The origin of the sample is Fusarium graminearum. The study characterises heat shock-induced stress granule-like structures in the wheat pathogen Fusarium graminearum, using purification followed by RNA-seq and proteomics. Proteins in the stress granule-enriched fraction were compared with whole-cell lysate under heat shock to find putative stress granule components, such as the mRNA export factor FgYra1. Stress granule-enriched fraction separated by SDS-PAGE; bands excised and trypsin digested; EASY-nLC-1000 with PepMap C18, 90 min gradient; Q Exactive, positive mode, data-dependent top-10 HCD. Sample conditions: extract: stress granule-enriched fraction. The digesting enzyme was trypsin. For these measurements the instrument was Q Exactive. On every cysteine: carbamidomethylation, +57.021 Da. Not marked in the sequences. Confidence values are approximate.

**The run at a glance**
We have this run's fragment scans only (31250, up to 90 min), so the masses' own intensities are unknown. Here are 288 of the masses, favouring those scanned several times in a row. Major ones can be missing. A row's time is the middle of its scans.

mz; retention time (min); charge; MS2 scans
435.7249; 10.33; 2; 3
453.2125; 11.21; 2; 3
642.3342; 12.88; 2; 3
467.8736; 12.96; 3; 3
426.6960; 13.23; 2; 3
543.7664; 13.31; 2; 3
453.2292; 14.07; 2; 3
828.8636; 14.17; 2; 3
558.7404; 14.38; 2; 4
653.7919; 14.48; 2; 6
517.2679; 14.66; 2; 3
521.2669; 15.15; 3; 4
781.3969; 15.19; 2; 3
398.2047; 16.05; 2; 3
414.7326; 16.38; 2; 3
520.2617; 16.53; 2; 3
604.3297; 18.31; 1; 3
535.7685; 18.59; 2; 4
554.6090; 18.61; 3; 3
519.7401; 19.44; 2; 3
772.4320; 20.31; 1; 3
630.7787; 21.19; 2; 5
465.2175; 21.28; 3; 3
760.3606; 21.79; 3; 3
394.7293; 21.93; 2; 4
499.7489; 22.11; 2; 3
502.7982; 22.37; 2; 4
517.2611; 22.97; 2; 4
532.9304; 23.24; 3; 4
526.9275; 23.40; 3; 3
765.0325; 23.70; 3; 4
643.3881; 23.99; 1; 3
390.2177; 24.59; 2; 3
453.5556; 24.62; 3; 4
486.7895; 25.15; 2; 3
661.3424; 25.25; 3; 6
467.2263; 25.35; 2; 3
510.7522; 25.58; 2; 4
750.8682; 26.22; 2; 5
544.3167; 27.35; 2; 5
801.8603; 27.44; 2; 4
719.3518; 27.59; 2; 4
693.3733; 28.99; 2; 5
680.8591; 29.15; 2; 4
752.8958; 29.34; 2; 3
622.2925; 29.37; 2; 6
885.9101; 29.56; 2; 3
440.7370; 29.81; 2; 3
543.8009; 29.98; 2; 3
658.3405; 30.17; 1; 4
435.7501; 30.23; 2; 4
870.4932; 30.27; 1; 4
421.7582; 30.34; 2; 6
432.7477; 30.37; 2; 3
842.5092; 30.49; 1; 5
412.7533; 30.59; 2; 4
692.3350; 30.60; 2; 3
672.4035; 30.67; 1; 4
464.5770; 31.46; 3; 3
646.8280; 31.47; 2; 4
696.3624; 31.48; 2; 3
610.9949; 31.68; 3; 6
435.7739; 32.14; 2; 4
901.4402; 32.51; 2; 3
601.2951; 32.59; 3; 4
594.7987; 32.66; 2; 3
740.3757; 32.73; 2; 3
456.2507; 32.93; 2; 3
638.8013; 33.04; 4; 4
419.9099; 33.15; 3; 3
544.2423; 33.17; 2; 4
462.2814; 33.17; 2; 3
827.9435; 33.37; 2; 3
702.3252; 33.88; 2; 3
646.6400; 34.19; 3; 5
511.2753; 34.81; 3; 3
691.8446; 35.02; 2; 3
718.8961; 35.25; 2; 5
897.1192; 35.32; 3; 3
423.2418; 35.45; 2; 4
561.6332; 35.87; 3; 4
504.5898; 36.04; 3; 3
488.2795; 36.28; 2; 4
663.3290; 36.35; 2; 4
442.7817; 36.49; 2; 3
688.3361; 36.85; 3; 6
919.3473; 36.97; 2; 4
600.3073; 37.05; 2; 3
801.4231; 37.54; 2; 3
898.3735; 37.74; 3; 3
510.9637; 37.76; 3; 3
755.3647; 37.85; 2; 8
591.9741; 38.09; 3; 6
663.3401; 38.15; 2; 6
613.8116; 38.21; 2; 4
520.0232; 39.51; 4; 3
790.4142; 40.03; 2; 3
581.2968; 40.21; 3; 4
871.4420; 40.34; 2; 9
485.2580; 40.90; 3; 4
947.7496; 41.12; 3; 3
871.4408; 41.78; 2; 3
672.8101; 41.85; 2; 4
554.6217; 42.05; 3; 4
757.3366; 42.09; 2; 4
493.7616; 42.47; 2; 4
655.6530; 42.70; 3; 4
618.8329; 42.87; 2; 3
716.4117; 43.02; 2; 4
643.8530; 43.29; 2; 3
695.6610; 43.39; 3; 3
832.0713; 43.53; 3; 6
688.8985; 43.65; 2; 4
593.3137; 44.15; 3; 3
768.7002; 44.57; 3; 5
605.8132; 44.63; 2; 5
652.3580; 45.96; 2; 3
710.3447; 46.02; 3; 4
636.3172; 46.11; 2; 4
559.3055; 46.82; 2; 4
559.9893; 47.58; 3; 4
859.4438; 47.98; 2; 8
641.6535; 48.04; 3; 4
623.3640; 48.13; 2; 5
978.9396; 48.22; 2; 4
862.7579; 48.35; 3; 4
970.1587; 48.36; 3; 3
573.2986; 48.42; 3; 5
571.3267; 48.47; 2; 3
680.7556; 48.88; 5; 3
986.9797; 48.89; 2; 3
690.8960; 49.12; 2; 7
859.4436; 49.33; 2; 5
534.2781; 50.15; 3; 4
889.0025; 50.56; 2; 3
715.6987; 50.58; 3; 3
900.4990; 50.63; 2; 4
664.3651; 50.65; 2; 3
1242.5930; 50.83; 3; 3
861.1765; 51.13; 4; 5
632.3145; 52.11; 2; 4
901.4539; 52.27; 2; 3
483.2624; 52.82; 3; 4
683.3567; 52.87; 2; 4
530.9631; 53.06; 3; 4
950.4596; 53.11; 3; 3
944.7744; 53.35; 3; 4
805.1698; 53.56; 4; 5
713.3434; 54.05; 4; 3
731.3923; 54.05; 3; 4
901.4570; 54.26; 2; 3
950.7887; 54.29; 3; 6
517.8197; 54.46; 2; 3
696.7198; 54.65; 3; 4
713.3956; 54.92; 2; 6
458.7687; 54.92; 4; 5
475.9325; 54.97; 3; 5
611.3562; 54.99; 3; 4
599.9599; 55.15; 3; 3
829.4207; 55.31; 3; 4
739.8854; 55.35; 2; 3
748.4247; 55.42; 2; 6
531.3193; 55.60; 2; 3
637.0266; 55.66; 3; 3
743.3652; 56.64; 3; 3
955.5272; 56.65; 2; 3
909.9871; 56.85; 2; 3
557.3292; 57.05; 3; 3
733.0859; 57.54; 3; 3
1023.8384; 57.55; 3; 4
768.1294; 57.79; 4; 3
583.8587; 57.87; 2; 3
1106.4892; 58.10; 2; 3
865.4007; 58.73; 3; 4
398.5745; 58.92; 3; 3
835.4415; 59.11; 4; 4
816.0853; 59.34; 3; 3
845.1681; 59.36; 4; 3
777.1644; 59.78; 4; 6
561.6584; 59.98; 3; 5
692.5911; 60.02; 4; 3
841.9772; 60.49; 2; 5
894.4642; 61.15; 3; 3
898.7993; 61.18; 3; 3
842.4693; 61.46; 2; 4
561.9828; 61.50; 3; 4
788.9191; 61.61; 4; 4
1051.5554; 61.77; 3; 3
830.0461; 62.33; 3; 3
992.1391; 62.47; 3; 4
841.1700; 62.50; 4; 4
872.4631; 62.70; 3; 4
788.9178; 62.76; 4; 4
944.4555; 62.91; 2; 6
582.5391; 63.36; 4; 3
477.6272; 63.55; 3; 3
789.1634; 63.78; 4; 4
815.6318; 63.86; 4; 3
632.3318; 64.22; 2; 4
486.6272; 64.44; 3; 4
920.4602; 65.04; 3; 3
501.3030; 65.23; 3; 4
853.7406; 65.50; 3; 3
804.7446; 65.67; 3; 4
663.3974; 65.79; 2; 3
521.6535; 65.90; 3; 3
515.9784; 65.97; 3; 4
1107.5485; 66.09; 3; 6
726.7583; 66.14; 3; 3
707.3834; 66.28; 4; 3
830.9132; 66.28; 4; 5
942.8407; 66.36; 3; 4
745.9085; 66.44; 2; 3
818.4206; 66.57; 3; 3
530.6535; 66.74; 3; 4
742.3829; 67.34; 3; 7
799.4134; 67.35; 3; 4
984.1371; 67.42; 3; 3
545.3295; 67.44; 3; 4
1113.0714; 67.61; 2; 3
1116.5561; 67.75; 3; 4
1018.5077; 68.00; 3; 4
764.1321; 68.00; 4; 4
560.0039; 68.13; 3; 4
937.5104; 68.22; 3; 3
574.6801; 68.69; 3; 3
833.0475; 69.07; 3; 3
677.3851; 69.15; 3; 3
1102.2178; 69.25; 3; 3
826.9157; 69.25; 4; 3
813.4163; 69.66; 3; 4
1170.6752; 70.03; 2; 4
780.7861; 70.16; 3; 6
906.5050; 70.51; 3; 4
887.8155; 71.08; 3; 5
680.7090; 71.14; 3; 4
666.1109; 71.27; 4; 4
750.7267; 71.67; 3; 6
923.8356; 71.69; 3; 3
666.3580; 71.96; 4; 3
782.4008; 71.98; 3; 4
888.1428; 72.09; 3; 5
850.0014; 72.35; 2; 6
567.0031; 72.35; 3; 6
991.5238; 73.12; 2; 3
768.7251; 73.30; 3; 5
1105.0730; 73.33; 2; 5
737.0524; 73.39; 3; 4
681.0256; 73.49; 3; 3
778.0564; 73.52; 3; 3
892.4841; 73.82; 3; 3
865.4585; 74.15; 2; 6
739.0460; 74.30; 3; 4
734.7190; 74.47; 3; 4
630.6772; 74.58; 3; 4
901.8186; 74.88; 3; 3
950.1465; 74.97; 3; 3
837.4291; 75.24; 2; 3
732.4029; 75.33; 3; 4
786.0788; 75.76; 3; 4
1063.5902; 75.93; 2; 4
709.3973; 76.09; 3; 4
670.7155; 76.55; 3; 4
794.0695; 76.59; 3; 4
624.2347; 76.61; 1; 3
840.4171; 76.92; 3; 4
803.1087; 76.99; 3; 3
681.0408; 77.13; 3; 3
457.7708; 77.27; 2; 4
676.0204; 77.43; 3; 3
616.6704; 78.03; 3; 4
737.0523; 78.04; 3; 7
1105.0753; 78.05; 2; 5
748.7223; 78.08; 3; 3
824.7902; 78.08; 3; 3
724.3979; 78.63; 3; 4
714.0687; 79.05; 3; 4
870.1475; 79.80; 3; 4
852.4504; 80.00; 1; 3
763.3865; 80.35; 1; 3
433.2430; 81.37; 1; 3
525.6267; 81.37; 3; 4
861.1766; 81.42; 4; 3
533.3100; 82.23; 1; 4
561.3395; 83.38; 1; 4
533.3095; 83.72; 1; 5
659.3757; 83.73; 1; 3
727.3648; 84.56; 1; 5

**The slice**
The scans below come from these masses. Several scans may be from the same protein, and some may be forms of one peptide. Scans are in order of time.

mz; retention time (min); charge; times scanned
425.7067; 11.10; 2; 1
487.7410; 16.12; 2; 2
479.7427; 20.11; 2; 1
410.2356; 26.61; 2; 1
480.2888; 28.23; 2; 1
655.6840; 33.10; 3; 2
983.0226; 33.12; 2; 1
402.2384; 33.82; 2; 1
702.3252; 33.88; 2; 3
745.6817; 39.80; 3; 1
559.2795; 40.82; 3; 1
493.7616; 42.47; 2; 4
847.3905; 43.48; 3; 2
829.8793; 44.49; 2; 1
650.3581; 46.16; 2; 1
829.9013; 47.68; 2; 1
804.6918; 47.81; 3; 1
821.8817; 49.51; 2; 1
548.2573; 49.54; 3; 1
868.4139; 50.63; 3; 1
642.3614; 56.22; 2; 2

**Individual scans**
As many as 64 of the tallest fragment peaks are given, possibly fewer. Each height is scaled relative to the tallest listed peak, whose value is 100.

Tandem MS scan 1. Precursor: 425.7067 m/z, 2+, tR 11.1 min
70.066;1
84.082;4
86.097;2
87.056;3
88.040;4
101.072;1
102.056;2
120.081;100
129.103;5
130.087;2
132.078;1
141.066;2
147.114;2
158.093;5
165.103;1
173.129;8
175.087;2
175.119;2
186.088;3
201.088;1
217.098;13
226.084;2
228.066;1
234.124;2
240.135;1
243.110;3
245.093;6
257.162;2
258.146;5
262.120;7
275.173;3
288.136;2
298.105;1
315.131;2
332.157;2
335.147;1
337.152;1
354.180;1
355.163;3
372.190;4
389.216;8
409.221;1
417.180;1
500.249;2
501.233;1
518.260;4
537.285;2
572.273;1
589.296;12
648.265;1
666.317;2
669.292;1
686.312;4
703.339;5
Peak annotations:
Imm-F	120.08
y5	589.30
y3	389.22
b2	262.12
b2-NH3	245.09
y2-NH3	258.15
y1-H2O	129.10
internal NA-CO	158.09
y6	703.34
y4	518.26
y6-NH3	686.31
y3-NH3	372.19
Imm-K-NH3	84.08
internal NQ	243.11
internal NA	186.09
Imm-N	87.06
y2	275.17
a2	234.12
y1	147.11
y2-H2O	257.16
internal NAE	315.13
y4-H2O	500.25
y1-NH3	130.09
Imm-E	102.06
y5-NH3	572.27
internal AE	201.09
Imm-Q	101.07
y4-NH3	501.23
Possible sequences:
1) FNAENQK (prob. 0.99)

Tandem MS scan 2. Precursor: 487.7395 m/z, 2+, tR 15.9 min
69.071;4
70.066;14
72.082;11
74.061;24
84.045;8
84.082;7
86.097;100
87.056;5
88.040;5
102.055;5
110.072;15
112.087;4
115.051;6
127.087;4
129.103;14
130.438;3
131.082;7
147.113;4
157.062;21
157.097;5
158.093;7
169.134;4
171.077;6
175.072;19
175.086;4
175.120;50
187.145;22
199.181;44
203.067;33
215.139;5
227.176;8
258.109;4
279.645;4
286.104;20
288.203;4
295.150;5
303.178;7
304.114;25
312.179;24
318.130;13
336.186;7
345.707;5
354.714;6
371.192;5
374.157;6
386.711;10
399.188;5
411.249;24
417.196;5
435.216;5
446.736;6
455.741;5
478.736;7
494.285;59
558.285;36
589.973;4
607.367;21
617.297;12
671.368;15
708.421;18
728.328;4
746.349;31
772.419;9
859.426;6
Peak annotations:
Imm-L/I	86.10
y4-CH4SO	494.29
y1	175.12
y4	558.29
b2	203.07
b3	304.11
y3	411.25
Imm-T	74.06
y2	312.18
internal TL-CO	187.15
y5-CH4SO	607.37
b3-H2O	286.10
a2	175.07
y6-CH4SO	708.42
Imm-H	110.07
y5	671.37
Imm-V	72.08
y6++	386.71
y6	772.42
precursor-H2O++	478.74
y1-NH3	158.09
y5++	336.19
y6-CH4SO++	354.71
internal TL	215.14
precursor-CH4SO++	455.74
b4	417.20
y7-H2O++	435.22
b4-H2O	399.19
Imm-D	88.04
y2-NH3	295.15
Imm-R-NH3	112.09
y4++	279.65
Possible sequences:
1) SDTLM[Oxidation]VHR (prob. 0.99)

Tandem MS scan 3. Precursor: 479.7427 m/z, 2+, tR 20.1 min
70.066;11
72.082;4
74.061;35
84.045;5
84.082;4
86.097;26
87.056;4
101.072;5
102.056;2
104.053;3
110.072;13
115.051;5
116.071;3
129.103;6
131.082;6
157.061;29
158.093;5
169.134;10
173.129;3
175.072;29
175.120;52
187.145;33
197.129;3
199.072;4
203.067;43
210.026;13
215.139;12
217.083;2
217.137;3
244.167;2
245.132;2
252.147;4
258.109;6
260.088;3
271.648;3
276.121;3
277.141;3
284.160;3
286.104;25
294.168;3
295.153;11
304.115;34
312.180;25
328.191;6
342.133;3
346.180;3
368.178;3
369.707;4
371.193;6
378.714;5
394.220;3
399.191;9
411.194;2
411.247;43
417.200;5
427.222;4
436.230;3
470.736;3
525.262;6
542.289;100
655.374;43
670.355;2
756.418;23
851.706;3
Compared with scan 2, this peptide measures about 15.99 Da lighter. The peaks in common include that scan's b2, b3, b4, y1, y2 and y3. Moved by the same mass, divided by the ion's charge: scan 2's y4 to 542.29, y4++ to 271.65, y5 to 655.37, y5++ to 328.19, y6 to 756.42.
Peak annotations:
y4	542.29
y1	175.12
b2	203.07
y5	655.37
y3	411.25
Imm-T	74.06
b3	304.12
internal TL-CO	187.15
a2	175.07
Imm-L/I	86.10
b3-H2O	286.10
y2	312.18
y6	756.42
Imm-H	110.07
internal TL	215.14
y2-NH3	295.15
b4-H2O	399.19
y5++	328.19
y4-NH3	525.26
y6++	378.71
b4	417.20
y1-NH3	158.09
y6-H2O++	369.71
internal DT-H2O	199.07
Imm-V	72.08
y7-H2O++	427.22
internal LM-CO	217.14
internal TLM	346.18
Imm-M	104.05
internal MVH	368.18
y7++	436.23
a3	276.12
precursor-H2O++	470.74
y3-NH3	394.22
y2-H2O	294.17
internal TL-H2O	197.13
y4++	271.65
internal DT	217.08
internal LM	245.13
Possible sequences:
1) SDTLMVHR (prob. 0.99)

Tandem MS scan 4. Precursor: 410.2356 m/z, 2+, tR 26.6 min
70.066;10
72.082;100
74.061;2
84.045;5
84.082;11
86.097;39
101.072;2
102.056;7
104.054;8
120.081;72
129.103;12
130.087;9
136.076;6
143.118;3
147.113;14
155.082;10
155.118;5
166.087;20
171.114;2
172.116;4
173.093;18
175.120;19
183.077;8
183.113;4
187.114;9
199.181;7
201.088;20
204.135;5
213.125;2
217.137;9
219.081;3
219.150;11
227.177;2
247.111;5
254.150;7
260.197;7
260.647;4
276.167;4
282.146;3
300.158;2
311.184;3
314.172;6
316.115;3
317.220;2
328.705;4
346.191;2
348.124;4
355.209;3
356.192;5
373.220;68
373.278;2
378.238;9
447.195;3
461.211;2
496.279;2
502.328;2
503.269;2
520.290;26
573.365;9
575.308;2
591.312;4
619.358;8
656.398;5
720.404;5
Peak annotations:
Imm-V	72.08
Imm-L/I	86.10
y1	147.11
y1-H2O	129.10
Imm-K-NH3	84.08
y1-NH3	130.09
y5	573.37
precursor-CH4SO++	378.24
Imm-M	104.05
Imm-E	102.06
y2	260.20
b3-CH4SO	254.15
internal AEI	314.17
Imm-E-H2O	84.05
y6	720.40
y6-CH4SO	656.40
b2	247.11
internal M[Oxidation]AE	348.12
b2-CH4SO	183.11
b4	447.20
internal M[Oxidation]AEI	461.21
b5-CH4SO	496.28
y3	373.28
y4	502.33
Possible sequences:
1) VM[Oxidation]AEILK (prob. 0.99)
Looks chimeric with: EAVFPTR (2+, m/z 410.22): y1 175.12, b2 201.09, y2 276.17, b3 300.16, y3 373.22, y4 520.29, y5 619.36

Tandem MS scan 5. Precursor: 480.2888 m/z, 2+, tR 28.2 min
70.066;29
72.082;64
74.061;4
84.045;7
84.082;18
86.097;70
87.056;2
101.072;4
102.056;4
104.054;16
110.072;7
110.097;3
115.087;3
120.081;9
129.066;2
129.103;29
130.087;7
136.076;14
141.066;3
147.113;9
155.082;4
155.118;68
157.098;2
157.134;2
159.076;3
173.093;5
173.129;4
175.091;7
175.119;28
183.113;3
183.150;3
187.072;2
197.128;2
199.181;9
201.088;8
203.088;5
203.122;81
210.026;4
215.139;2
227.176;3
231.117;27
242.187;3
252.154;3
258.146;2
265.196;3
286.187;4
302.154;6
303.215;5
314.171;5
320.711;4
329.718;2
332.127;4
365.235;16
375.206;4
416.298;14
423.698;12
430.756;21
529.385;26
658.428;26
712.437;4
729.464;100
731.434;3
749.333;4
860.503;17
Peak annotations:
y6	729.46
a2	203.12
Imm-L/I	86.10
Imm-V	72.08
y1	175.12
b2	231.12
y4	529.39
y5	658.43
y7++	430.76
Imm-K-NH3	84.08
y7	860.50
Imm-M	104.05
y6++	365.24
y3	416.30
internal IL-CO	199.18
internal AE	201.09
Imm-E-H2O	84.05
b3	302.15
y2	303.22
internal AEI	314.17
internal AE-CO	173.09
internal MAE	332.13
y6-NH3	712.44
Imm-E	102.06
y2-NH3	286.19
y5-H2O++	320.71
internal IL	227.18
y4++	265.20
internal LK	242.19
y5++	329.72
Possible sequences:
1) VMAEILKR (prob. 0.99)

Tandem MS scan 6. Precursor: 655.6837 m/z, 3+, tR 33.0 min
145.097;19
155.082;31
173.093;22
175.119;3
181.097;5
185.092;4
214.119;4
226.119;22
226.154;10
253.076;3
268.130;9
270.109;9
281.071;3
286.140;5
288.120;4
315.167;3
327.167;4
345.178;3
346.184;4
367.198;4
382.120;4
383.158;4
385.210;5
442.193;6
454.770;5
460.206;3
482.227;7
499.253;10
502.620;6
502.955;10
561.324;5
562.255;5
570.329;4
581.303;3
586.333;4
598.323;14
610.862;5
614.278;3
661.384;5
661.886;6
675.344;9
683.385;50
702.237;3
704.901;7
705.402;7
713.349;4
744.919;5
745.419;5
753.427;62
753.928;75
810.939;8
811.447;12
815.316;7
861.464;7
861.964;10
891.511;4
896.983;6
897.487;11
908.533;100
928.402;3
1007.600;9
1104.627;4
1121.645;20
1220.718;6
Peak annotations:
y9	908.53
y15++ iso1	753.93
y15++	753.43
y7	683.39
b2-H2O	155.08
b3-H2O	226.12
b2	173.09
y11	1121.65
a2	145.10
y18+++	598.32
y16++ iso1	811.45
y18++ iso1	897.49
internal PK	226.15
internal PSTVN	499.25
y17++ iso1	861.96
y10	1007.60
internal PST-H2O	268.13
internal ATD-H2O	270.11
y16++	810.94
y17++	861.46
y14++ iso1	705.40
y14++	704.90
y12	1220.72
y13++ iso1	661.89
y18++	896.98
b5-H2O	442.19
y15-NH3++ iso1	745.42
y9++	454.77
y12++	610.86
y11++	561.32
y15-NH3++	744.92
y13++	661.38
internal PSTV	385.21
internal PST	286.14
y9-NH3	891.51
b4-H2O	327.17
y11-NH3	1104.63
internal ATD	288.12
internal VN	214.12
internal PS	185.09
y6	586.33
b5	460.21
internal TVN	315.17
y1	175.12
b4	345.18
Possible sequences:
1) ATATDPSTVNVPKPGPLSGR (prob. 0.99)

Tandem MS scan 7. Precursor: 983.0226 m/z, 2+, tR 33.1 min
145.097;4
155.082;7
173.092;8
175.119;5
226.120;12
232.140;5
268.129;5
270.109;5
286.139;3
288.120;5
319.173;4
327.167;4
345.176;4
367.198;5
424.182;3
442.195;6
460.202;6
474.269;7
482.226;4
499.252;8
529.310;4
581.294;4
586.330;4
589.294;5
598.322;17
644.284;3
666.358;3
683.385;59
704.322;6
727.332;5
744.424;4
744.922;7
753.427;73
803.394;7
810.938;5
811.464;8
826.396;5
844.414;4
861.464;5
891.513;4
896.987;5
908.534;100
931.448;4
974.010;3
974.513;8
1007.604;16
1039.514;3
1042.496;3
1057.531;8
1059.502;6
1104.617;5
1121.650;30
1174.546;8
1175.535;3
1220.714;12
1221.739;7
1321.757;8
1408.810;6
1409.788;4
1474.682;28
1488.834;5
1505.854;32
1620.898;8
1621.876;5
The same neutral mass as scan 6, at another charge and at about the same time. Shared peaks include scan 6's y9, y10, y11, y12, y15++, y16++, y17++ and y18++.
Peak annotations:
y9	908.53
y15++	753.43
y7	683.39
y15	1505.85
y11	1121.65
internal PSTVNV	598.32
y10	1007.60
b3-H2O	226.12
y12	1220.71
internal PSTVN	499.25
precursor-NH3++	974.51
y8	811.46
b11	1057.53
b2	173.09
y13	1321.76
y16	1620.90
b2-H2O	155.08
y15-NH3++	744.92
b5-H2O	442.20
y14	1408.81
b5	460.20
y11-NH3	1104.62
y18++	896.99
b9-H2O	826.40
b8-H2O	727.33
internal ATD-H2O	270.11
y15-NH3	1488.83
y1	175.12
internal PST-H2O	268.13
y17++	861.46
y2	232.14
internal ATD	288.12
y16++	810.94
b4-H2O	327.17
b9	844.41
b4	345.18
y9-NH3	891.51
y15-H2O++	744.42
y6	586.33
y5	529.31
y3	319.17
a2	145.10
b7	644.28
b11-H2O	1039.51
precursor-H2O++	974.01
internal PST	286.14
y7-NH3	666.36
Possible sequences:
1) ATATDPSTVNVPKPGPLSGR (prob. 0.99)

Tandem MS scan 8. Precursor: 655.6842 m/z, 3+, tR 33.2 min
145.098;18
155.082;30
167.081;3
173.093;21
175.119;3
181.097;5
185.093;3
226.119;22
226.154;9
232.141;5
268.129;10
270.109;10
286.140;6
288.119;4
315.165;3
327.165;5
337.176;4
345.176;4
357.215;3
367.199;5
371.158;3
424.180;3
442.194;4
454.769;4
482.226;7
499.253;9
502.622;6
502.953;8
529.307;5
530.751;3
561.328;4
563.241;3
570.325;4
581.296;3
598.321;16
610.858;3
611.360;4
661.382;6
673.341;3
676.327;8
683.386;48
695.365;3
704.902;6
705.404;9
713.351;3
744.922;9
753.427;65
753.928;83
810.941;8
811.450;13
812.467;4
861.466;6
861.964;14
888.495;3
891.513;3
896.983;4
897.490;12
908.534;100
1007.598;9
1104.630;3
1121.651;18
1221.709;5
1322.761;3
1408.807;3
The same neutral mass as scan 7, in a different charge state and at about the same time. The peaks in common include scan 7's y9, y10, y11, y14, y15++, y16++, y17++ and y18++.
Peak annotations:
y9	908.53
y15++ iso1	753.93
y15++	753.43
y7	683.39
b2-H2O	155.08
b3-H2O	226.12
b2	173.09
a2	145.10
y11	1121.65
y18+++	598.32
y16++ iso1	811.45
internal ATD-H2O	270.11
internal PST-H2O	268.13
y10	1007.60
y14++ iso1	705.40
internal PSTVN	499.25
internal PK	226.15
y15-NH3++	744.92
y16++	810.94
internal PST	286.14
y14++	704.90
y17++	861.47
y13++	661.38
y2	232.14
b4-H2O	327.17
y5	529.31
internal ATD	288.12
b5-H2O	442.19
y11++	561.33
y9++	454.77
y18++	896.98
y12++ iso1	611.36
b4	345.18
y14	1408.81
internal TVN	315.17
y11-NH3	1104.63
internal PS	185.09
internal PS-H2O	167.08
y9-NH3	891.51
y12++	610.86
y1	175.12
Possible sequences:
1) ATATDPSTVNVPKPGPLSGR (prob. 0.99)

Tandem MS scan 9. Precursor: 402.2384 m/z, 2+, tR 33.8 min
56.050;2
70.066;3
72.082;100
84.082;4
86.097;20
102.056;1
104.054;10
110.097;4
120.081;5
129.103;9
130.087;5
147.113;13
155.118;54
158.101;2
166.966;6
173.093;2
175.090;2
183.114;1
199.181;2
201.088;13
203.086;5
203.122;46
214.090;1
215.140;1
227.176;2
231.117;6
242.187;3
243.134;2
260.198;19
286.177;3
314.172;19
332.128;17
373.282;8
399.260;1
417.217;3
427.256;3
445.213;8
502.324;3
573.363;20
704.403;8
Relative to scan 4, the neutral mass is about 15.99 Da lighter. The peaks in common include that scan's y1, y2, y3, y4 and y5. Shifted by that mass: that scan's b2 to 231.12, y6 to 704.40.
Peak annotations:
Imm-V	72.08
a2	203.12
y5	573.36
Imm-L/I	86.10
y2	260.20
internal AEI	314.17
internal MAE	332.13
internal AE	201.09
y1	147.11
Imm-M	104.05
y1-H2O	129.10
y3	373.28
y6	704.40
internal MAEI	445.21
b2	231.12
internal MA	203.09
y1-NH3	130.09
Imm-K-NH3	84.08
y4	502.32
y2-H2O	242.19
internal AEIL	427.26
internal MA-CO	175.09
internal EI	243.13
internal IL	227.18
internal IL-CO	199.18
internal AE-CO	173.09
internal EI-CO	215.14
Imm-E	102.06
Possible sequences:
1) VMAEILK (prob. 0.99)

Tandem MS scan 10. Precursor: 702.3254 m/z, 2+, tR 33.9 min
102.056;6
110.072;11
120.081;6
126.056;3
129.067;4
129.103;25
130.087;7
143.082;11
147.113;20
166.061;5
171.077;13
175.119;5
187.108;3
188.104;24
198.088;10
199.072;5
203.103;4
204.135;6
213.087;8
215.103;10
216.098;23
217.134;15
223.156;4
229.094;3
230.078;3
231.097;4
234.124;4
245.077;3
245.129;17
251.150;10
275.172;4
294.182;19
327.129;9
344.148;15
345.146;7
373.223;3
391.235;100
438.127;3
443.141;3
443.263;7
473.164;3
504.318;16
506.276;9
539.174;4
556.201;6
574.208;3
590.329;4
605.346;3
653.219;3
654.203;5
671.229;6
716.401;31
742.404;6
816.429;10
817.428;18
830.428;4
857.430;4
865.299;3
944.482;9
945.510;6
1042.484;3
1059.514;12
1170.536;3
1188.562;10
Peak annotations:
y3	391.24
y6	716.40
y1-H2O	129.10
a2	188.10
b2	216.10
y1	147.11
y2	294.18
internal PF	245.13
y4	504.32
internal PF-CO	217.13
y9	1059.51
y10	1188.56
b2-H2O	198.09
b3-H2O	327.13
y8	944.48
internal PD	213.09
y1-NH3	130.09
b3	345.15
b5-H2O	556.20
Imm-E	102.06
b6-NH3	671.23
Imm-F	120.08
b2-NH3	199.07
internal TE-CO	203.10
internal TE	231.10
internal NN	229.09
internal DN	230.08
internal ED	245.08
internal EDNN	473.16
b4-NH3	443.14
b5	574.21
y9-NH3	1042.48
y3-H2O	373.22
y10-H2O	1170.54
Possible sequences:
1) NTEDNNPDIPFK (prob. 0.99)
Looks chimeric with: VDELKPEFPAAGK (2+, m/z 700.87): y2 204.14, b2 215.10, y3 275.17, b3 344.15, y5 443.26, y6 590.33, y8 816.43

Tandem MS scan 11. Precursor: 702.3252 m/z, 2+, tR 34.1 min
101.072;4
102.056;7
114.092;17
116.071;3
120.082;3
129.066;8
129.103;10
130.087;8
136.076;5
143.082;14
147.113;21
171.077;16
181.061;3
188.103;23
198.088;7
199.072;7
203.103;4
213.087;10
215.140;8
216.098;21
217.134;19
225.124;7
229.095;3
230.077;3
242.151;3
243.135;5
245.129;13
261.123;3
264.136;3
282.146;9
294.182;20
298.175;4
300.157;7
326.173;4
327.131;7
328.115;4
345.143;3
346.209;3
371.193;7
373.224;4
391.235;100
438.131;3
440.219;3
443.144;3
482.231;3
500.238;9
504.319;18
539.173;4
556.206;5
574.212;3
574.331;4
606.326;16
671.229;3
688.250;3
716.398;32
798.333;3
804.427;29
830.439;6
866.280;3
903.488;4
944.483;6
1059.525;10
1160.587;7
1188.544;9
The same precursor as scan 10 and at about the same time. The peaks in common include scan 10's y1, y2, y3, y4, y6, y8, y9 and y10.
Peak annotations:
y3	391.24
y6	716.40
a2	188.10
b2	216.10
y1	147.11
y2	294.18
internal PF-CO	217.13
y4	504.32
internal PF	245.13
y1-H2O	129.10
internal PD	213.09
y9	1059.53
y10	1188.54
y1-NH3	130.09
b2-H2O	198.09
b3-H2O	327.13
b2-NH3	199.07
Imm-E	102.06
y8	944.48
y7	830.44
b5-H2O	556.21
internal PDI	326.17
y3-H2O	373.22
b3-NH3	328.12
b4-NH3	443.14
b3	345.14
b6	688.25
internal DN	230.08
b5	574.21
b6-NH3	671.23
Imm-F	120.08
internal NN	229.10
Possible sequences:
1) NTEDNNPDIPFK (prob. 0.99)

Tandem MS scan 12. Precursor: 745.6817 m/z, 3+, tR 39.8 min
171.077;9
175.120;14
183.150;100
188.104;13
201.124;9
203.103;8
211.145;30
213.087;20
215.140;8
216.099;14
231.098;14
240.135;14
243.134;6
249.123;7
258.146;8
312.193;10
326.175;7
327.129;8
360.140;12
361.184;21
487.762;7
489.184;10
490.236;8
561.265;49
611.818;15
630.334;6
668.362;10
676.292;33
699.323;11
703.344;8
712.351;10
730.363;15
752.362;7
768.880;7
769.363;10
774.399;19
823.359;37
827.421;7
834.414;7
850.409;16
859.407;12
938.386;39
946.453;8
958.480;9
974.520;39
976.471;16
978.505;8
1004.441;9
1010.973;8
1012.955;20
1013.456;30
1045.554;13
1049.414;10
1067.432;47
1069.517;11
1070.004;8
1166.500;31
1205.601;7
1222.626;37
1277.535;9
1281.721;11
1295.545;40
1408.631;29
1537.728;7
Against scan 10, this peptide measures about 831.39 Da heavier. The peaks in common include scan 10's b2. Shifted by that mass: that scan's y1 to 978.51 (y8 here), y3 to 1222.63 (y10 here).
Peak annotations:
y10	1222.63
y13++	774.40
y7	850.41
y10++	611.82
b2	216.10
a2	188.10
b15++	859.41
y11++	668.36
y8	978.51
y2-NH3	258.15
b3-H2O	327.13
y6	703.34
y10-NH3	1205.60
Possible sequences:
1) NTEDNNPDIPFKFNAENQK (prob. 0.90)

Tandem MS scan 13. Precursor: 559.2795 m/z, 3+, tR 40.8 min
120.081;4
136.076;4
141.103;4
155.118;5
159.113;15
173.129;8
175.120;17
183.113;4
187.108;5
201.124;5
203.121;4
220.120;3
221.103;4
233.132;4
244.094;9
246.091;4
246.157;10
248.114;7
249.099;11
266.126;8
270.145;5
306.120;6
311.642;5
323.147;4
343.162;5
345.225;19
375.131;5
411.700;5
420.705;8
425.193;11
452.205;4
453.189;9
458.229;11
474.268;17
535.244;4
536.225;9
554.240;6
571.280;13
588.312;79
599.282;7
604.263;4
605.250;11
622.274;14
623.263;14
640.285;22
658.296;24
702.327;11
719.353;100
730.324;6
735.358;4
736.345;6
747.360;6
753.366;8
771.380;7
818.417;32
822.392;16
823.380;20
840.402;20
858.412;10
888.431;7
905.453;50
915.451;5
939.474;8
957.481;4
Peak annotations:
y6	719.35
y5	588.31
y8	905.45
y7	818.42
b6	658.30
b6-H2O	640.29
b8-H2O	840.40
y3	345.23
y1	175.12
y4	474.27
internal SV-CO	159.11
y5-NH3	571.28
y6-NH3	702.33
b2-NH3	249.10
y2	246.16
b8	858.41
internal NE	244.09
b4-NH3	453.19
b8-H2O++	420.71
b7-H2O	753.37
internal SI-CO	173.13
b2	266.13
b9-H2O	939.47
b2-H2O	248.11
y8-NH3	888.43
b7	771.38
b3-NH3	306.12
b5-NH3	554.24
internal MNE	375.13
internal SV	187.11
internal SI	201.12
internal NEV	343.16
b9	957.48
b3	323.15
internal MN	246.09
Imm-F	120.08
internal SI-H2O	183.11
b4-H2O	452.21
Possible sequences:
1) QHGFTSISVMNEVAR (prob. 0.99)

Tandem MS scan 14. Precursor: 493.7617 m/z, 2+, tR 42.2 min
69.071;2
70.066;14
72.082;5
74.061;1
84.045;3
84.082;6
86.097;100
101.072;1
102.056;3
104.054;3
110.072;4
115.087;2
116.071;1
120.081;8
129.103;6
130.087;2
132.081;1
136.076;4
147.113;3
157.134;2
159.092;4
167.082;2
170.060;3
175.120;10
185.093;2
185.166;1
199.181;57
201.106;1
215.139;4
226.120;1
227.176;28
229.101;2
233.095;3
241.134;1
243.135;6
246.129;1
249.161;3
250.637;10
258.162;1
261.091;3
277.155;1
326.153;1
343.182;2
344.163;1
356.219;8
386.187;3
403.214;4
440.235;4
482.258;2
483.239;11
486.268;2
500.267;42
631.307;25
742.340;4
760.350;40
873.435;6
Peak annotations:
Imm-L/I	86.10
a2	199.18
y4	500.27
y6	760.35
b2	227.18
y5	631.31
Imm-P	70.07
y4-NH3	483.24
y1	175.12
y4++	250.64
b3	356.22
internal LE	243.14
y7	873.44
y3	403.21
y6-H2O	742.34
internal LE-CO	215.14
Imm-E-H2O	84.05
Imm-M	104.05
internal EM-CO	233.10
y3-NH3	386.19
Imm-E	102.06
internal EM	261.09
y4-H2O	482.26
internal MP	229.10
internal MPP	326.15
internal MP-CO	201.11
Possible sequences:
1) LLEMPPMR (prob. 0.99)

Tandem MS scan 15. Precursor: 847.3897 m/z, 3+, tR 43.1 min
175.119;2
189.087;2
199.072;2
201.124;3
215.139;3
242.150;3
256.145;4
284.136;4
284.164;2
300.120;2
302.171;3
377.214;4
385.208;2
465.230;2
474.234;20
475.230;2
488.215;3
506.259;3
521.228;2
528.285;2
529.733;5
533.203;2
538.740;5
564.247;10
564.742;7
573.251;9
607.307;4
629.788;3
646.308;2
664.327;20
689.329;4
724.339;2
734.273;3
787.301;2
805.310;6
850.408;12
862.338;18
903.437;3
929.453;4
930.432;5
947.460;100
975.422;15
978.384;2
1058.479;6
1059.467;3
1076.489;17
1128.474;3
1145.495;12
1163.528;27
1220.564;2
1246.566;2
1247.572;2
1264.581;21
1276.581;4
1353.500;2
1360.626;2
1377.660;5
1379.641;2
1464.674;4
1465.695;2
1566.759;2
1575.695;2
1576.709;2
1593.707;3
Peak annotations:
y8	947.46
y10	1163.53
y11	1264.58
y8++	474.23
y6	664.33
b8	862.34
b9	975.42
y7	850.41
b11-H2O	1145.50
b11-H2O++	573.25
y9-H2O	1058.48
b7	805.31
y8-NH3	930.43
y12	1377.66
b10-H2O++	529.73
b10++	538.74
b13++	689.33
b14	1464.67
y8-H2O	929.45
y3	377.21
y5	607.31
b12	1276.58
y9-NH3	1059.47
b15	1593.71
b9++	488.22
internal AGL	242.15
internal SL	201.12
b6	734.27
internal LTS	302.17
b12-H2O++	629.79
internal LT	215.14
y4	506.26
b15-H2O iso1	1576.71
y1	175.12
b15-H2O	1575.70
internal TS	189.09
b7-H2O	787.30
y11-NH3	1247.57
y11-H2O	1246.57
b4	533.20
y13-NH3++	724.34
y8-H2O++	465.23
y6-H2O	646.31
Possible sequences:
1) KDCENSAGLTSLTSEPWGTETTR (prob. 0.99)

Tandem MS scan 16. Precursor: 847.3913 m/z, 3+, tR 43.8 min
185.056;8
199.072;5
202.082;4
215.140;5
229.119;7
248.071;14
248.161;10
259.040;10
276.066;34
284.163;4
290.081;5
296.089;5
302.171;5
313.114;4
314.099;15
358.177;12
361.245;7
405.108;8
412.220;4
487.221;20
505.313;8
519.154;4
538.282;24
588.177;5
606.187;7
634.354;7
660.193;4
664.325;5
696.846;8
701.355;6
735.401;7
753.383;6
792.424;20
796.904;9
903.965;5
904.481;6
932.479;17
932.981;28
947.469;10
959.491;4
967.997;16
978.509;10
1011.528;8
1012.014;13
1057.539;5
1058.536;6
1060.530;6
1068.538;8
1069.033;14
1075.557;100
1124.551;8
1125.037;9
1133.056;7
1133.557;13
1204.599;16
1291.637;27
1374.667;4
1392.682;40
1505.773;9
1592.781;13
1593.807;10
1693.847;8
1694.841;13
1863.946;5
Peak annotations:
y9	1075.56
y12	1392.68
b2	276.07
y17++ iso1	932.98
y11	1291.64
y9++	538.28
y7	792.42
y17++	932.48
y10	1204.60
y18++	968.00
a2	248.07
y20++ iso1	1069.03
y21++ iso1	1133.56
y14	1592.78
y15 iso1	1694.84
y8	978.51
y13	1505.77
y14++	796.90
y20++	1068.54
y15	1693.85
y21-NH3++	1124.55
b3	405.11
y12++	696.85
y4	505.31
b5	606.19
y21++	1133.06
y5	634.35
y6	735.40
y9-NH3	1058.54
y13++	753.38
y16++	903.97
internal LT	215.14
y17	1863.95
internal LTS	302.17
b5-H2O	588.18
y9-H2O	1057.54
internal CE	290.08
y12-H2O	1374.67
internal NS	202.08
b4	519.15
y18-NH3++	959.49
b6-NH3	660.19
internal LTS-H2O	284.16
Possible sequences:
1) DCENSAGLTSLTSEPWGTETTRK (prob. 0.99)

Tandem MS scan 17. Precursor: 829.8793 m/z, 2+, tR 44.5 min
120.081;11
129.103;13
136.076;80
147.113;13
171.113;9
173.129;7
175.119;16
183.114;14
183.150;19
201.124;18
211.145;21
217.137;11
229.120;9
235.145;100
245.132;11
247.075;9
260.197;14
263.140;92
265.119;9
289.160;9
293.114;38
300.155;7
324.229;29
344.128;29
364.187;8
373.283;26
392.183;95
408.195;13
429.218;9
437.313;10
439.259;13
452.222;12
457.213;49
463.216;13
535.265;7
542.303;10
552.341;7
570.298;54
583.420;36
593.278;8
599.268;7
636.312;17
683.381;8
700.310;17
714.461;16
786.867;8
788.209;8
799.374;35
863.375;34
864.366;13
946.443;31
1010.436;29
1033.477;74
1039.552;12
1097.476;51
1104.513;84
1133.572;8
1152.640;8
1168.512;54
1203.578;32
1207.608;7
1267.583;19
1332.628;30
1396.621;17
Peak annotations:
a2	235.15
b3	392.18
b2	263.14
y9-CH4SO	1104.51
Imm-Y	136.08
y8-CH4SO	1033.48
y9	1168.51
y8	1097.48
internal YE	293.11
y6-CH4SO	799.37
y6	863.38
y10-CH4SO	1203.58
y7-CH4SO	946.44
y11-CH4SO	1332.63
y7	1010.44
y10	1267.58
internal EV-CO	201.12
y5-CH4SO	636.31
y11	1396.62
y5	700.31
y1	175.12
y3	452.22
b2-H2O	245.13
Imm-F	120.08
internal YT	265.12
internal VA	171.11
internal EV	229.12
y2	289.16
a3	364.19
y4	599.27
internal EVA	300.16
y4-CH4SO	535.27
Possible sequences:
1) VYEVASFYTM[Oxidation]YNR (prob. 0.99)

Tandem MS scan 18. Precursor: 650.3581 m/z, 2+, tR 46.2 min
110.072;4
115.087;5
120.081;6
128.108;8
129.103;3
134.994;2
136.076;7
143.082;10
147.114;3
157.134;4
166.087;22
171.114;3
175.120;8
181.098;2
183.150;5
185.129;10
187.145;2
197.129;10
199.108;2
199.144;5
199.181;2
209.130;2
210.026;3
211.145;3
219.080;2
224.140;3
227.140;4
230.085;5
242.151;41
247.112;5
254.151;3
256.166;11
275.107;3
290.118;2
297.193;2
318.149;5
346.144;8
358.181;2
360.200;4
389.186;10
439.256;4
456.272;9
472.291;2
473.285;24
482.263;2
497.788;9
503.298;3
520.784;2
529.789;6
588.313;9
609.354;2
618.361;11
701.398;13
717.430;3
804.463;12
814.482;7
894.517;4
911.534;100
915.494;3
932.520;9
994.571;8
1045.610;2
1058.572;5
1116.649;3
Peak annotations:
y8	911.53
b3	242.15
y4	473.29
y6	701.40
precursor-CH4SO++	618.36
b4	389.19
b2	143.08
y5	588.31
y8++	456.27
y9-CH4SO++	497.79
y9-CH4SO	994.57
y1	175.12
y7	814.48
y9++	529.79
y9	1058.57
internal VM[Oxidation]	247.11
internal PL-CO	183.15
a2	115.09
internal AVM[Oxidation]	318.15
y3	360.20
internal PLLD	439.26
internal PL	211.15
b3-H2O	224.14
internal AV	171.11
y9-H2O++	520.78
internal M[Oxidation]PL	358.18
Possible sequences:
1) AAVM[Oxidation]PLLDLGQR (prob. 0.99)

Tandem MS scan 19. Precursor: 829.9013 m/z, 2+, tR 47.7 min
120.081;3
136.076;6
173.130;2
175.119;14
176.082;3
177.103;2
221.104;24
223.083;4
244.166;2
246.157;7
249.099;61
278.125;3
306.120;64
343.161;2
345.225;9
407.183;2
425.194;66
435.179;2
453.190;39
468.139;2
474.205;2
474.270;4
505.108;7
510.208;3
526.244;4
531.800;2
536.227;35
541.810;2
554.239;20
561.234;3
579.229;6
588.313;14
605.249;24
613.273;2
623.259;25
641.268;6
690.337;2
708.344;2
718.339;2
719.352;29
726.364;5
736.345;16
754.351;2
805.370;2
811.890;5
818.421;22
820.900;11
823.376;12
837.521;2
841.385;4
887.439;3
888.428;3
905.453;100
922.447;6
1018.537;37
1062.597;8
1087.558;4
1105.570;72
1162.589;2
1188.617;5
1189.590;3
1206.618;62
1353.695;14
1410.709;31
Relative to scan 13, the neutral mass is about 17.03 Da lighter. Shared peaks include that scan's y1, y2, y3, y4, y5, y6, y7 and y8. Shifted by that mass: scan 13's b2 to 249.10, b3 to 306.12, b6 to 641.27, b7 to 754.35, b8 to 841.39.
Peak annotations:
y8	905.45
y10	1105.57
a4	425.19
b3	306.12
y11	1206.62
b2	249.10
b4	453.19
y9	1018.54
b5-H2O	536.23
y13	1410.71
y6	719.35
b6-H2O	623.26
a2	221.10
y7	818.42
b5	554.24
b7-H2O	736.35
y12	1353.70
y5	588.31
y1	175.12
b8-H2O	823.38
precursor-H2O++	820.90
y3	345.23
y2	246.16
b9-H2O	922.45
b6	641.27
y11-H2O	1188.62
a7	726.36
b8	841.39
a5	526.24
y4	474.27
y10-H2O	1087.56
Imm-F	120.08
y11-NH3	1189.59
a3	278.13
y8-NH3	888.43
y8-H2O	887.44
b4-H2O	435.18
a6	613.27
b7	754.35
internal NEV	343.16
internal VMNE	474.21
Possible sequences:
1) [Gln->pyro-Glu]-QHGFTSISVMNEVAR (prob. 0.99)

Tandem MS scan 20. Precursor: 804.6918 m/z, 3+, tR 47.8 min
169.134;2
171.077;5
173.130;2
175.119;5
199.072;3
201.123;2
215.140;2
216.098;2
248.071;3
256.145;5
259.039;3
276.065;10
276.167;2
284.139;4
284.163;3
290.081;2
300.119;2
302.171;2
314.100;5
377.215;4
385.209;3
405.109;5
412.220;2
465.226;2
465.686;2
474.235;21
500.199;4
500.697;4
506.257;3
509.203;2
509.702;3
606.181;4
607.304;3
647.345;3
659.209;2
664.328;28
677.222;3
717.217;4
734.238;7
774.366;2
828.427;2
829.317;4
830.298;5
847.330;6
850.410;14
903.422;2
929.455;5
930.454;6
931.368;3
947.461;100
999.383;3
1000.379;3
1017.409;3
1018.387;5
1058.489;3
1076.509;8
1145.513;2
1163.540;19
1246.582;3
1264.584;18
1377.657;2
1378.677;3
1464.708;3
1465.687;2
Compared with scan 15, the neutral mass is about 128.09 Da lighter. Recurring here: that scan's y5, y6, y7, y8, y8++, y10, y11 and y12. Shifted by that mass: scan 15's b4 to 405.11 (b3 here), b6 to 606.18 (b5 here), b7 to 677.22 (b6 here), b8 to 734.24 (b7 here), b9 to 847.33 (b8 here).
Peak annotations:
y8	947.46
y6	664.33
y8++	474.24
y10	1163.54
y11	1264.58
y7	850.41
b2	276.07
y9	1076.51
b7	734.24
b8	847.33
y1	175.12
internal PW-CO	256.15
b3	405.11
b10-NH3	1018.39
b8-NH3	830.30
y8-H2O	929.46
b5	606.18
internal PW	284.14
y3	377.22
b7-NH3	717.22
b8-H2O	829.32
y4	506.26
y5	607.30
y11-H2O	1246.58
internal LTS-H2O	284.16
b6	677.22
a2	248.07
y13	1464.71
y9-H2O	1058.49
internal SL-CO	173.13
y8-H2O++	465.23
y12	1377.66
internal LTS	302.17
b6-H2O	659.21
y10-H2O	1145.51
internal SL	201.12
internal LT	215.14
internal SAG	216.10
y14-H2O++	774.37
internal CE	290.08
y2	276.17
Possible sequences:
1) DCENSAGLTSLTSEPWGTETTR (prob. 0.99)

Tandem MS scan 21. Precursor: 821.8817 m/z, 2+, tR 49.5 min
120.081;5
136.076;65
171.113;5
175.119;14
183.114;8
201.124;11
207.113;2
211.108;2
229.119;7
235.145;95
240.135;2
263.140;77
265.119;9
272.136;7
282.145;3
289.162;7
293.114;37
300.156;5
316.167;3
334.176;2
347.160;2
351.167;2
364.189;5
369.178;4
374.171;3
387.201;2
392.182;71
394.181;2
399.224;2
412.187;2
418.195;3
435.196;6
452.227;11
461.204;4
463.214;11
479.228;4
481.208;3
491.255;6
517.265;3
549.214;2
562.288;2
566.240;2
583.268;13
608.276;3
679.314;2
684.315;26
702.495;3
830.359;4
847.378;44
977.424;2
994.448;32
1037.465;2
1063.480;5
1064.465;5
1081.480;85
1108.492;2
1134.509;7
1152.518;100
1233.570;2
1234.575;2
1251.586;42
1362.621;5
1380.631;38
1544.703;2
Against scan 17, this peptide measures about 16.00 Da lighter. The peaks in common include scan 17's b2, b3, y1, y2 and y3. Shifted by that mass: that scan's y4 to 583.27, y5 to 684.32, y6 to 847.38, y7 to 994.45, y8 to 1081.48.
Peak annotations:
y9	1152.52
a2	235.15
y8	1081.48
b2	263.14
b3	392.18
Imm-Y	136.08
y6	847.38
y10	1251.59
y11	1380.63
internal YE	293.11
y7	994.45
y5	684.32
y1	175.12
y4	583.27
y3	452.23
internal EV-CO	201.12
internal YT	265.12
y2	289.16
y2-NH3	272.14
internal EV	229.12
y9-H2O	1134.51
b4	491.26
y3-NH3	435.20
internal EVA	300.16
a3	364.19
y11-H2O	1362.62
Imm-F	120.08
internal VA	171.11
y6-NH3	830.36
internal EVA-H2O	282.15
b3-H2O	374.17
y10-H2O iso1	1234.58
y10-H2O	1233.57
internal FYT	412.19
internal EV-H2O	211.11
b5	562.29
y7-NH3	977.42
internal FYT-H2O	394.18
y4-NH3	566.24
Possible sequences:
1) VYEVASFYTMYNR (prob. 0.99)

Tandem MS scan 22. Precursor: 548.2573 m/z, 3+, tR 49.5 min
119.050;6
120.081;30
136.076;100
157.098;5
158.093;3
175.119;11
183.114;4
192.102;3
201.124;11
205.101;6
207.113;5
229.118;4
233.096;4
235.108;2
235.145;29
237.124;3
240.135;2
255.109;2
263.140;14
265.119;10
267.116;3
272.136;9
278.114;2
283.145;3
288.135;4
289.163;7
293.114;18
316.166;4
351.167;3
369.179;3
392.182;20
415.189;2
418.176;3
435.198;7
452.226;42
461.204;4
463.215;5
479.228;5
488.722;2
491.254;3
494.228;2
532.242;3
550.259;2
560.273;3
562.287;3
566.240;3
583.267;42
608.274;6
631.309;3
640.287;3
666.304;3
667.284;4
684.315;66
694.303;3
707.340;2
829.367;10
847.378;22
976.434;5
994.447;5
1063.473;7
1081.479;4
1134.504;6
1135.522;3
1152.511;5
The same neutral mass as scan 21, in a different charge state and at about the same time. Shared peaks include that scan's y2, y3, y4, y5, y6, y7, y8 and y9.
Peak annotations:
Imm-Y	136.08
y5	684.32
y4	583.27
y3	452.23
Imm-F	120.08
a2	235.15
y6	847.38
b3	392.18
internal YE	293.11
b2	263.14
y1	175.12
internal EV-CO	201.12
y6-H2O	829.37
internal YT	265.12
y2-NH3	272.14
y2	289.16
y3-NH3	435.20
y8-H2O	1063.47
internal TM-CO	205.10
y9-H2O	1134.50
y9	1152.51
y7-H2O	976.43
internal SF-CO	207.11
y7	994.45
internal EV	229.12
y8	1081.48
internal TM	233.10
y5-NH3	667.28
y8-H2O++	532.24
y1-NH3	158.09
b4	491.25
y5-H2O	666.30
y4-NH3	566.24
b6-H2O	631.31
internal YT-CO	237.12
b5	562.29
y6-H2O++	415.19
y7-H2O++	488.72
internal SF	235.11
internal YN	278.11
Possible sequences:
1) VYEVASFYTMYNR (prob. 0.99)

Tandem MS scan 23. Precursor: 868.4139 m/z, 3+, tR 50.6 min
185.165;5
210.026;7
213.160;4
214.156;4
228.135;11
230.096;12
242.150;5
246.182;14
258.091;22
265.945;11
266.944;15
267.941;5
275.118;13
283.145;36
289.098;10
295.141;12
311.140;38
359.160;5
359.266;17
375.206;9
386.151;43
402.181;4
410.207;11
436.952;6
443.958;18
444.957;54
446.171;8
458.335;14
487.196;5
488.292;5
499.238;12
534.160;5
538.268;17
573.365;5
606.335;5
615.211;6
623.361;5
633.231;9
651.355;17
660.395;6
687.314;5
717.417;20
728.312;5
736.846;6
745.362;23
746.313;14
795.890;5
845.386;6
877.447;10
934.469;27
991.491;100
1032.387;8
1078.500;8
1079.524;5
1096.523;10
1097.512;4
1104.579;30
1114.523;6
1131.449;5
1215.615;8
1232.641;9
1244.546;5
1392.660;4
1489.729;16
Peak annotations:
y10	991.49
internal PCQ	386.15
b2	311.14
a2	283.15
y11	1104.58
y9	934.47
y14++	745.36
internal PC	258.09
y7	717.42
b5	651.36
b4	538.27
y3	359.27
y14	1489.73
y4	458.34
y2	246.18
internal PCQL	499.24
internal PC-CO	230.10
internal VQ	228.14
b3	410.21
y8	877.45
b9-H2O	1096.52
internal CQ	289.10
internal FVQ	375.21
y12	1232.64
y12-NH3	1215.62
b9	1114.52
y14-NH3++	736.85
y6	660.40
internal VI-CO	185.17
internal QI	242.15
a5	623.36
internal GSDV	359.16
internal TPCQ	487.20
y5	573.37
y15++	795.89
internal FVQI	488.29
y13	1392.66
internal QIC	402.18
internal VI	213.16
internal QI-CO	214.16
Possible sequences:
1) YFVQICTTTPCQLGGCGSDVIVK (prob. 0.99)

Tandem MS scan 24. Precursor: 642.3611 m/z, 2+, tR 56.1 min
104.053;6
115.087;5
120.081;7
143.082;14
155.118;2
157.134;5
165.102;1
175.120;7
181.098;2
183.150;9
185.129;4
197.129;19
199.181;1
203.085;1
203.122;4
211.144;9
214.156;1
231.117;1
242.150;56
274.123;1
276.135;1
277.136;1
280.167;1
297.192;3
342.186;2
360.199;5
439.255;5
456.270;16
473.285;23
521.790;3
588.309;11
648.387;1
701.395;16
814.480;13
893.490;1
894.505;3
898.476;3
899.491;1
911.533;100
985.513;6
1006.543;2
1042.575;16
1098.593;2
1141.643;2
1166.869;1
Against scan 18, this peptide measures about 15.99 Da lighter. The peaks in common include scan 18's y1, y3, y4, y5, y6, y7, y8 and y8++. Moved by the same mass, divided by the ion's charge: scan 18's y9 to 1042.58, y9++ to 521.79.
Peak annotations:
y8	911.53
b3	242.15
y4	473.29
y8++	456.27
y9	1042.58
y6	701.40
b2	143.08
y7	814.48
y5	588.31
internal PL-CO	183.15
internal PL	211.14
y1	175.12
Imm-M	104.05
internal PLLD	439.26
y3	360.20
a2	115.09
internal VM-CO	203.12
y9++	521.79
y8-NH3	894.51
y10	1141.64
internal MPL	342.19
internal VM	231.12
a3	214.16
Possible sequences:
1) AAVMPLLDLGQR (prob. 0.99)

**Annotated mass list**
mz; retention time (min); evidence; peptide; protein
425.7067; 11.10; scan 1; FNAENQK; NADH-ubiquinone oxidoreductase 24 kDa subunit, mitochondrial (A0A4U9EL48)
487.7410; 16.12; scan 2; SDTLM[Oxidation]VHR; NADH-ubiquinone oxidoreductase 24 kDa subunit, mitochondrial (A0A4U9EL48)
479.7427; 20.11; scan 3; SDTLMVHR; NADH-ubiquinone oxidoreductase 24 kDa subunit, mitochondrial (A0A4U9EL48)
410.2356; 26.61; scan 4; VM[Oxidation]AEILK; NADH-ubiquinone oxidoreductase 24 kDa subunit, mitochondrial (A0A4U9EL48)
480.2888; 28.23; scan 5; VMAEILKR; NADH-ubiquinone oxidoreductase 24 kDa subunit, mitochondrial (A0A4U9EL48)
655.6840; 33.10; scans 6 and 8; ATATDPSTVNVPKPGPLSGR; NADH-ubiquinone oxidoreductase 24 kDa subunit, mitochondrial (A0A4U9EL48)
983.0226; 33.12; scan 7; ATATDPSTVNVPKPGPLSGR; NADH-ubiquinone oxidoreductase 24 kDa subunit, mitochondrial (A0A4U9EL48)
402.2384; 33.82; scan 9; VMAEILK; NADH-ubiquinone oxidoreductase 24 kDa subunit, mitochondrial (A0A4U9EL48)
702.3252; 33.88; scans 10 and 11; NTEDNNPDIPFK; NADH-ubiquinone oxidoreductase 24 kDa subunit, mitochondrial (A0A4U9EL48)
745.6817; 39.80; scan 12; NTEDNNPDIPFKFNAENQK; NADH-ubiquinone oxidoreductase 24 kDa subunit, mitochondrial (A0A4U9EL48)
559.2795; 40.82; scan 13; QHGFTSISVMNEVAR; NADH-ubiquinone oxidoreductase 24 kDa subunit, mitochondrial (A0A4U9EL48)
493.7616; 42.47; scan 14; LLEMPPMR; NADH-ubiquinone oxidoreductase 24 kDa subunit, mitochondrial (A0A4U9EL48)
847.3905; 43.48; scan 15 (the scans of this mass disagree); KDCENSAGLTSLTSEPWGTETTR; NADH-ubiquinone oxidoreductase 24 kDa subunit, mitochondrial (A0A4U9EL48)
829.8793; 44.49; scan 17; VYEVASFYTM[Oxidation]YNR; NADH-ubiquinone oxidoreductase 24 kDa subunit, mitochondrial (A0A4U9EL48)
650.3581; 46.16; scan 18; AAVM[Oxidation]PLLDLGQR; NADH-ubiquinone oxidoreductase 24 kDa subunit, mitochondrial (A0A4U9EL48)
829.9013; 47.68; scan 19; [Gln->pyro-Glu]-QHGFTSISVMNEVAR; NADH-ubiquinone oxidoreductase 24 kDa subunit, mitochondrial (A0A4U9EL48)
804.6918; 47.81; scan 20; DCENSAGLTSLTSEPWGTETTR; NADH-ubiquinone oxidoreductase 24 kDa subunit, mitochondrial (A0A4U9EL48)
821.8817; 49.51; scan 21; VYEVASFYTMYNR; NADH-ubiquinone oxidoreductase 24 kDa subunit, mitochondrial (A0A4U9EL48)
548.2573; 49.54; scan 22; VYEVASFYTMYNR; NADH-ubiquinone oxidoreductase 24 kDa subunit, mitochondrial (A0A4U9EL48)
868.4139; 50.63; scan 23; YFVQICTTTPCQLGGCGSDVIVK; NADH-ubiquinone oxidoreductase 24 kDa subunit, mitochondrial (A0A4U9EL48)
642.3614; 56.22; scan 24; AAVMPLLDLGQR; NADH-ubiquinone oxidoreductase 24 kDa subunit, mitochondrial (A0A4U9EL48)

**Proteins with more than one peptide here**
- Scans 1, 2, 3, 4, 5, 6, 7, 8, 9, 10, 11, 12, 13, 14, 15, 16, 17, 18, 19, 20, 21, 22, 23 and 24: 15 peptides of NADH-ubiquinone oxidoreductase 24 kDa subunit, mitochondrial (FUG_LOCUS35063, A0A4U9EL48, Gibberella zeae). These scans cover residues 79-113, 121-168, 174-196 and 258-301 of its 303 residues.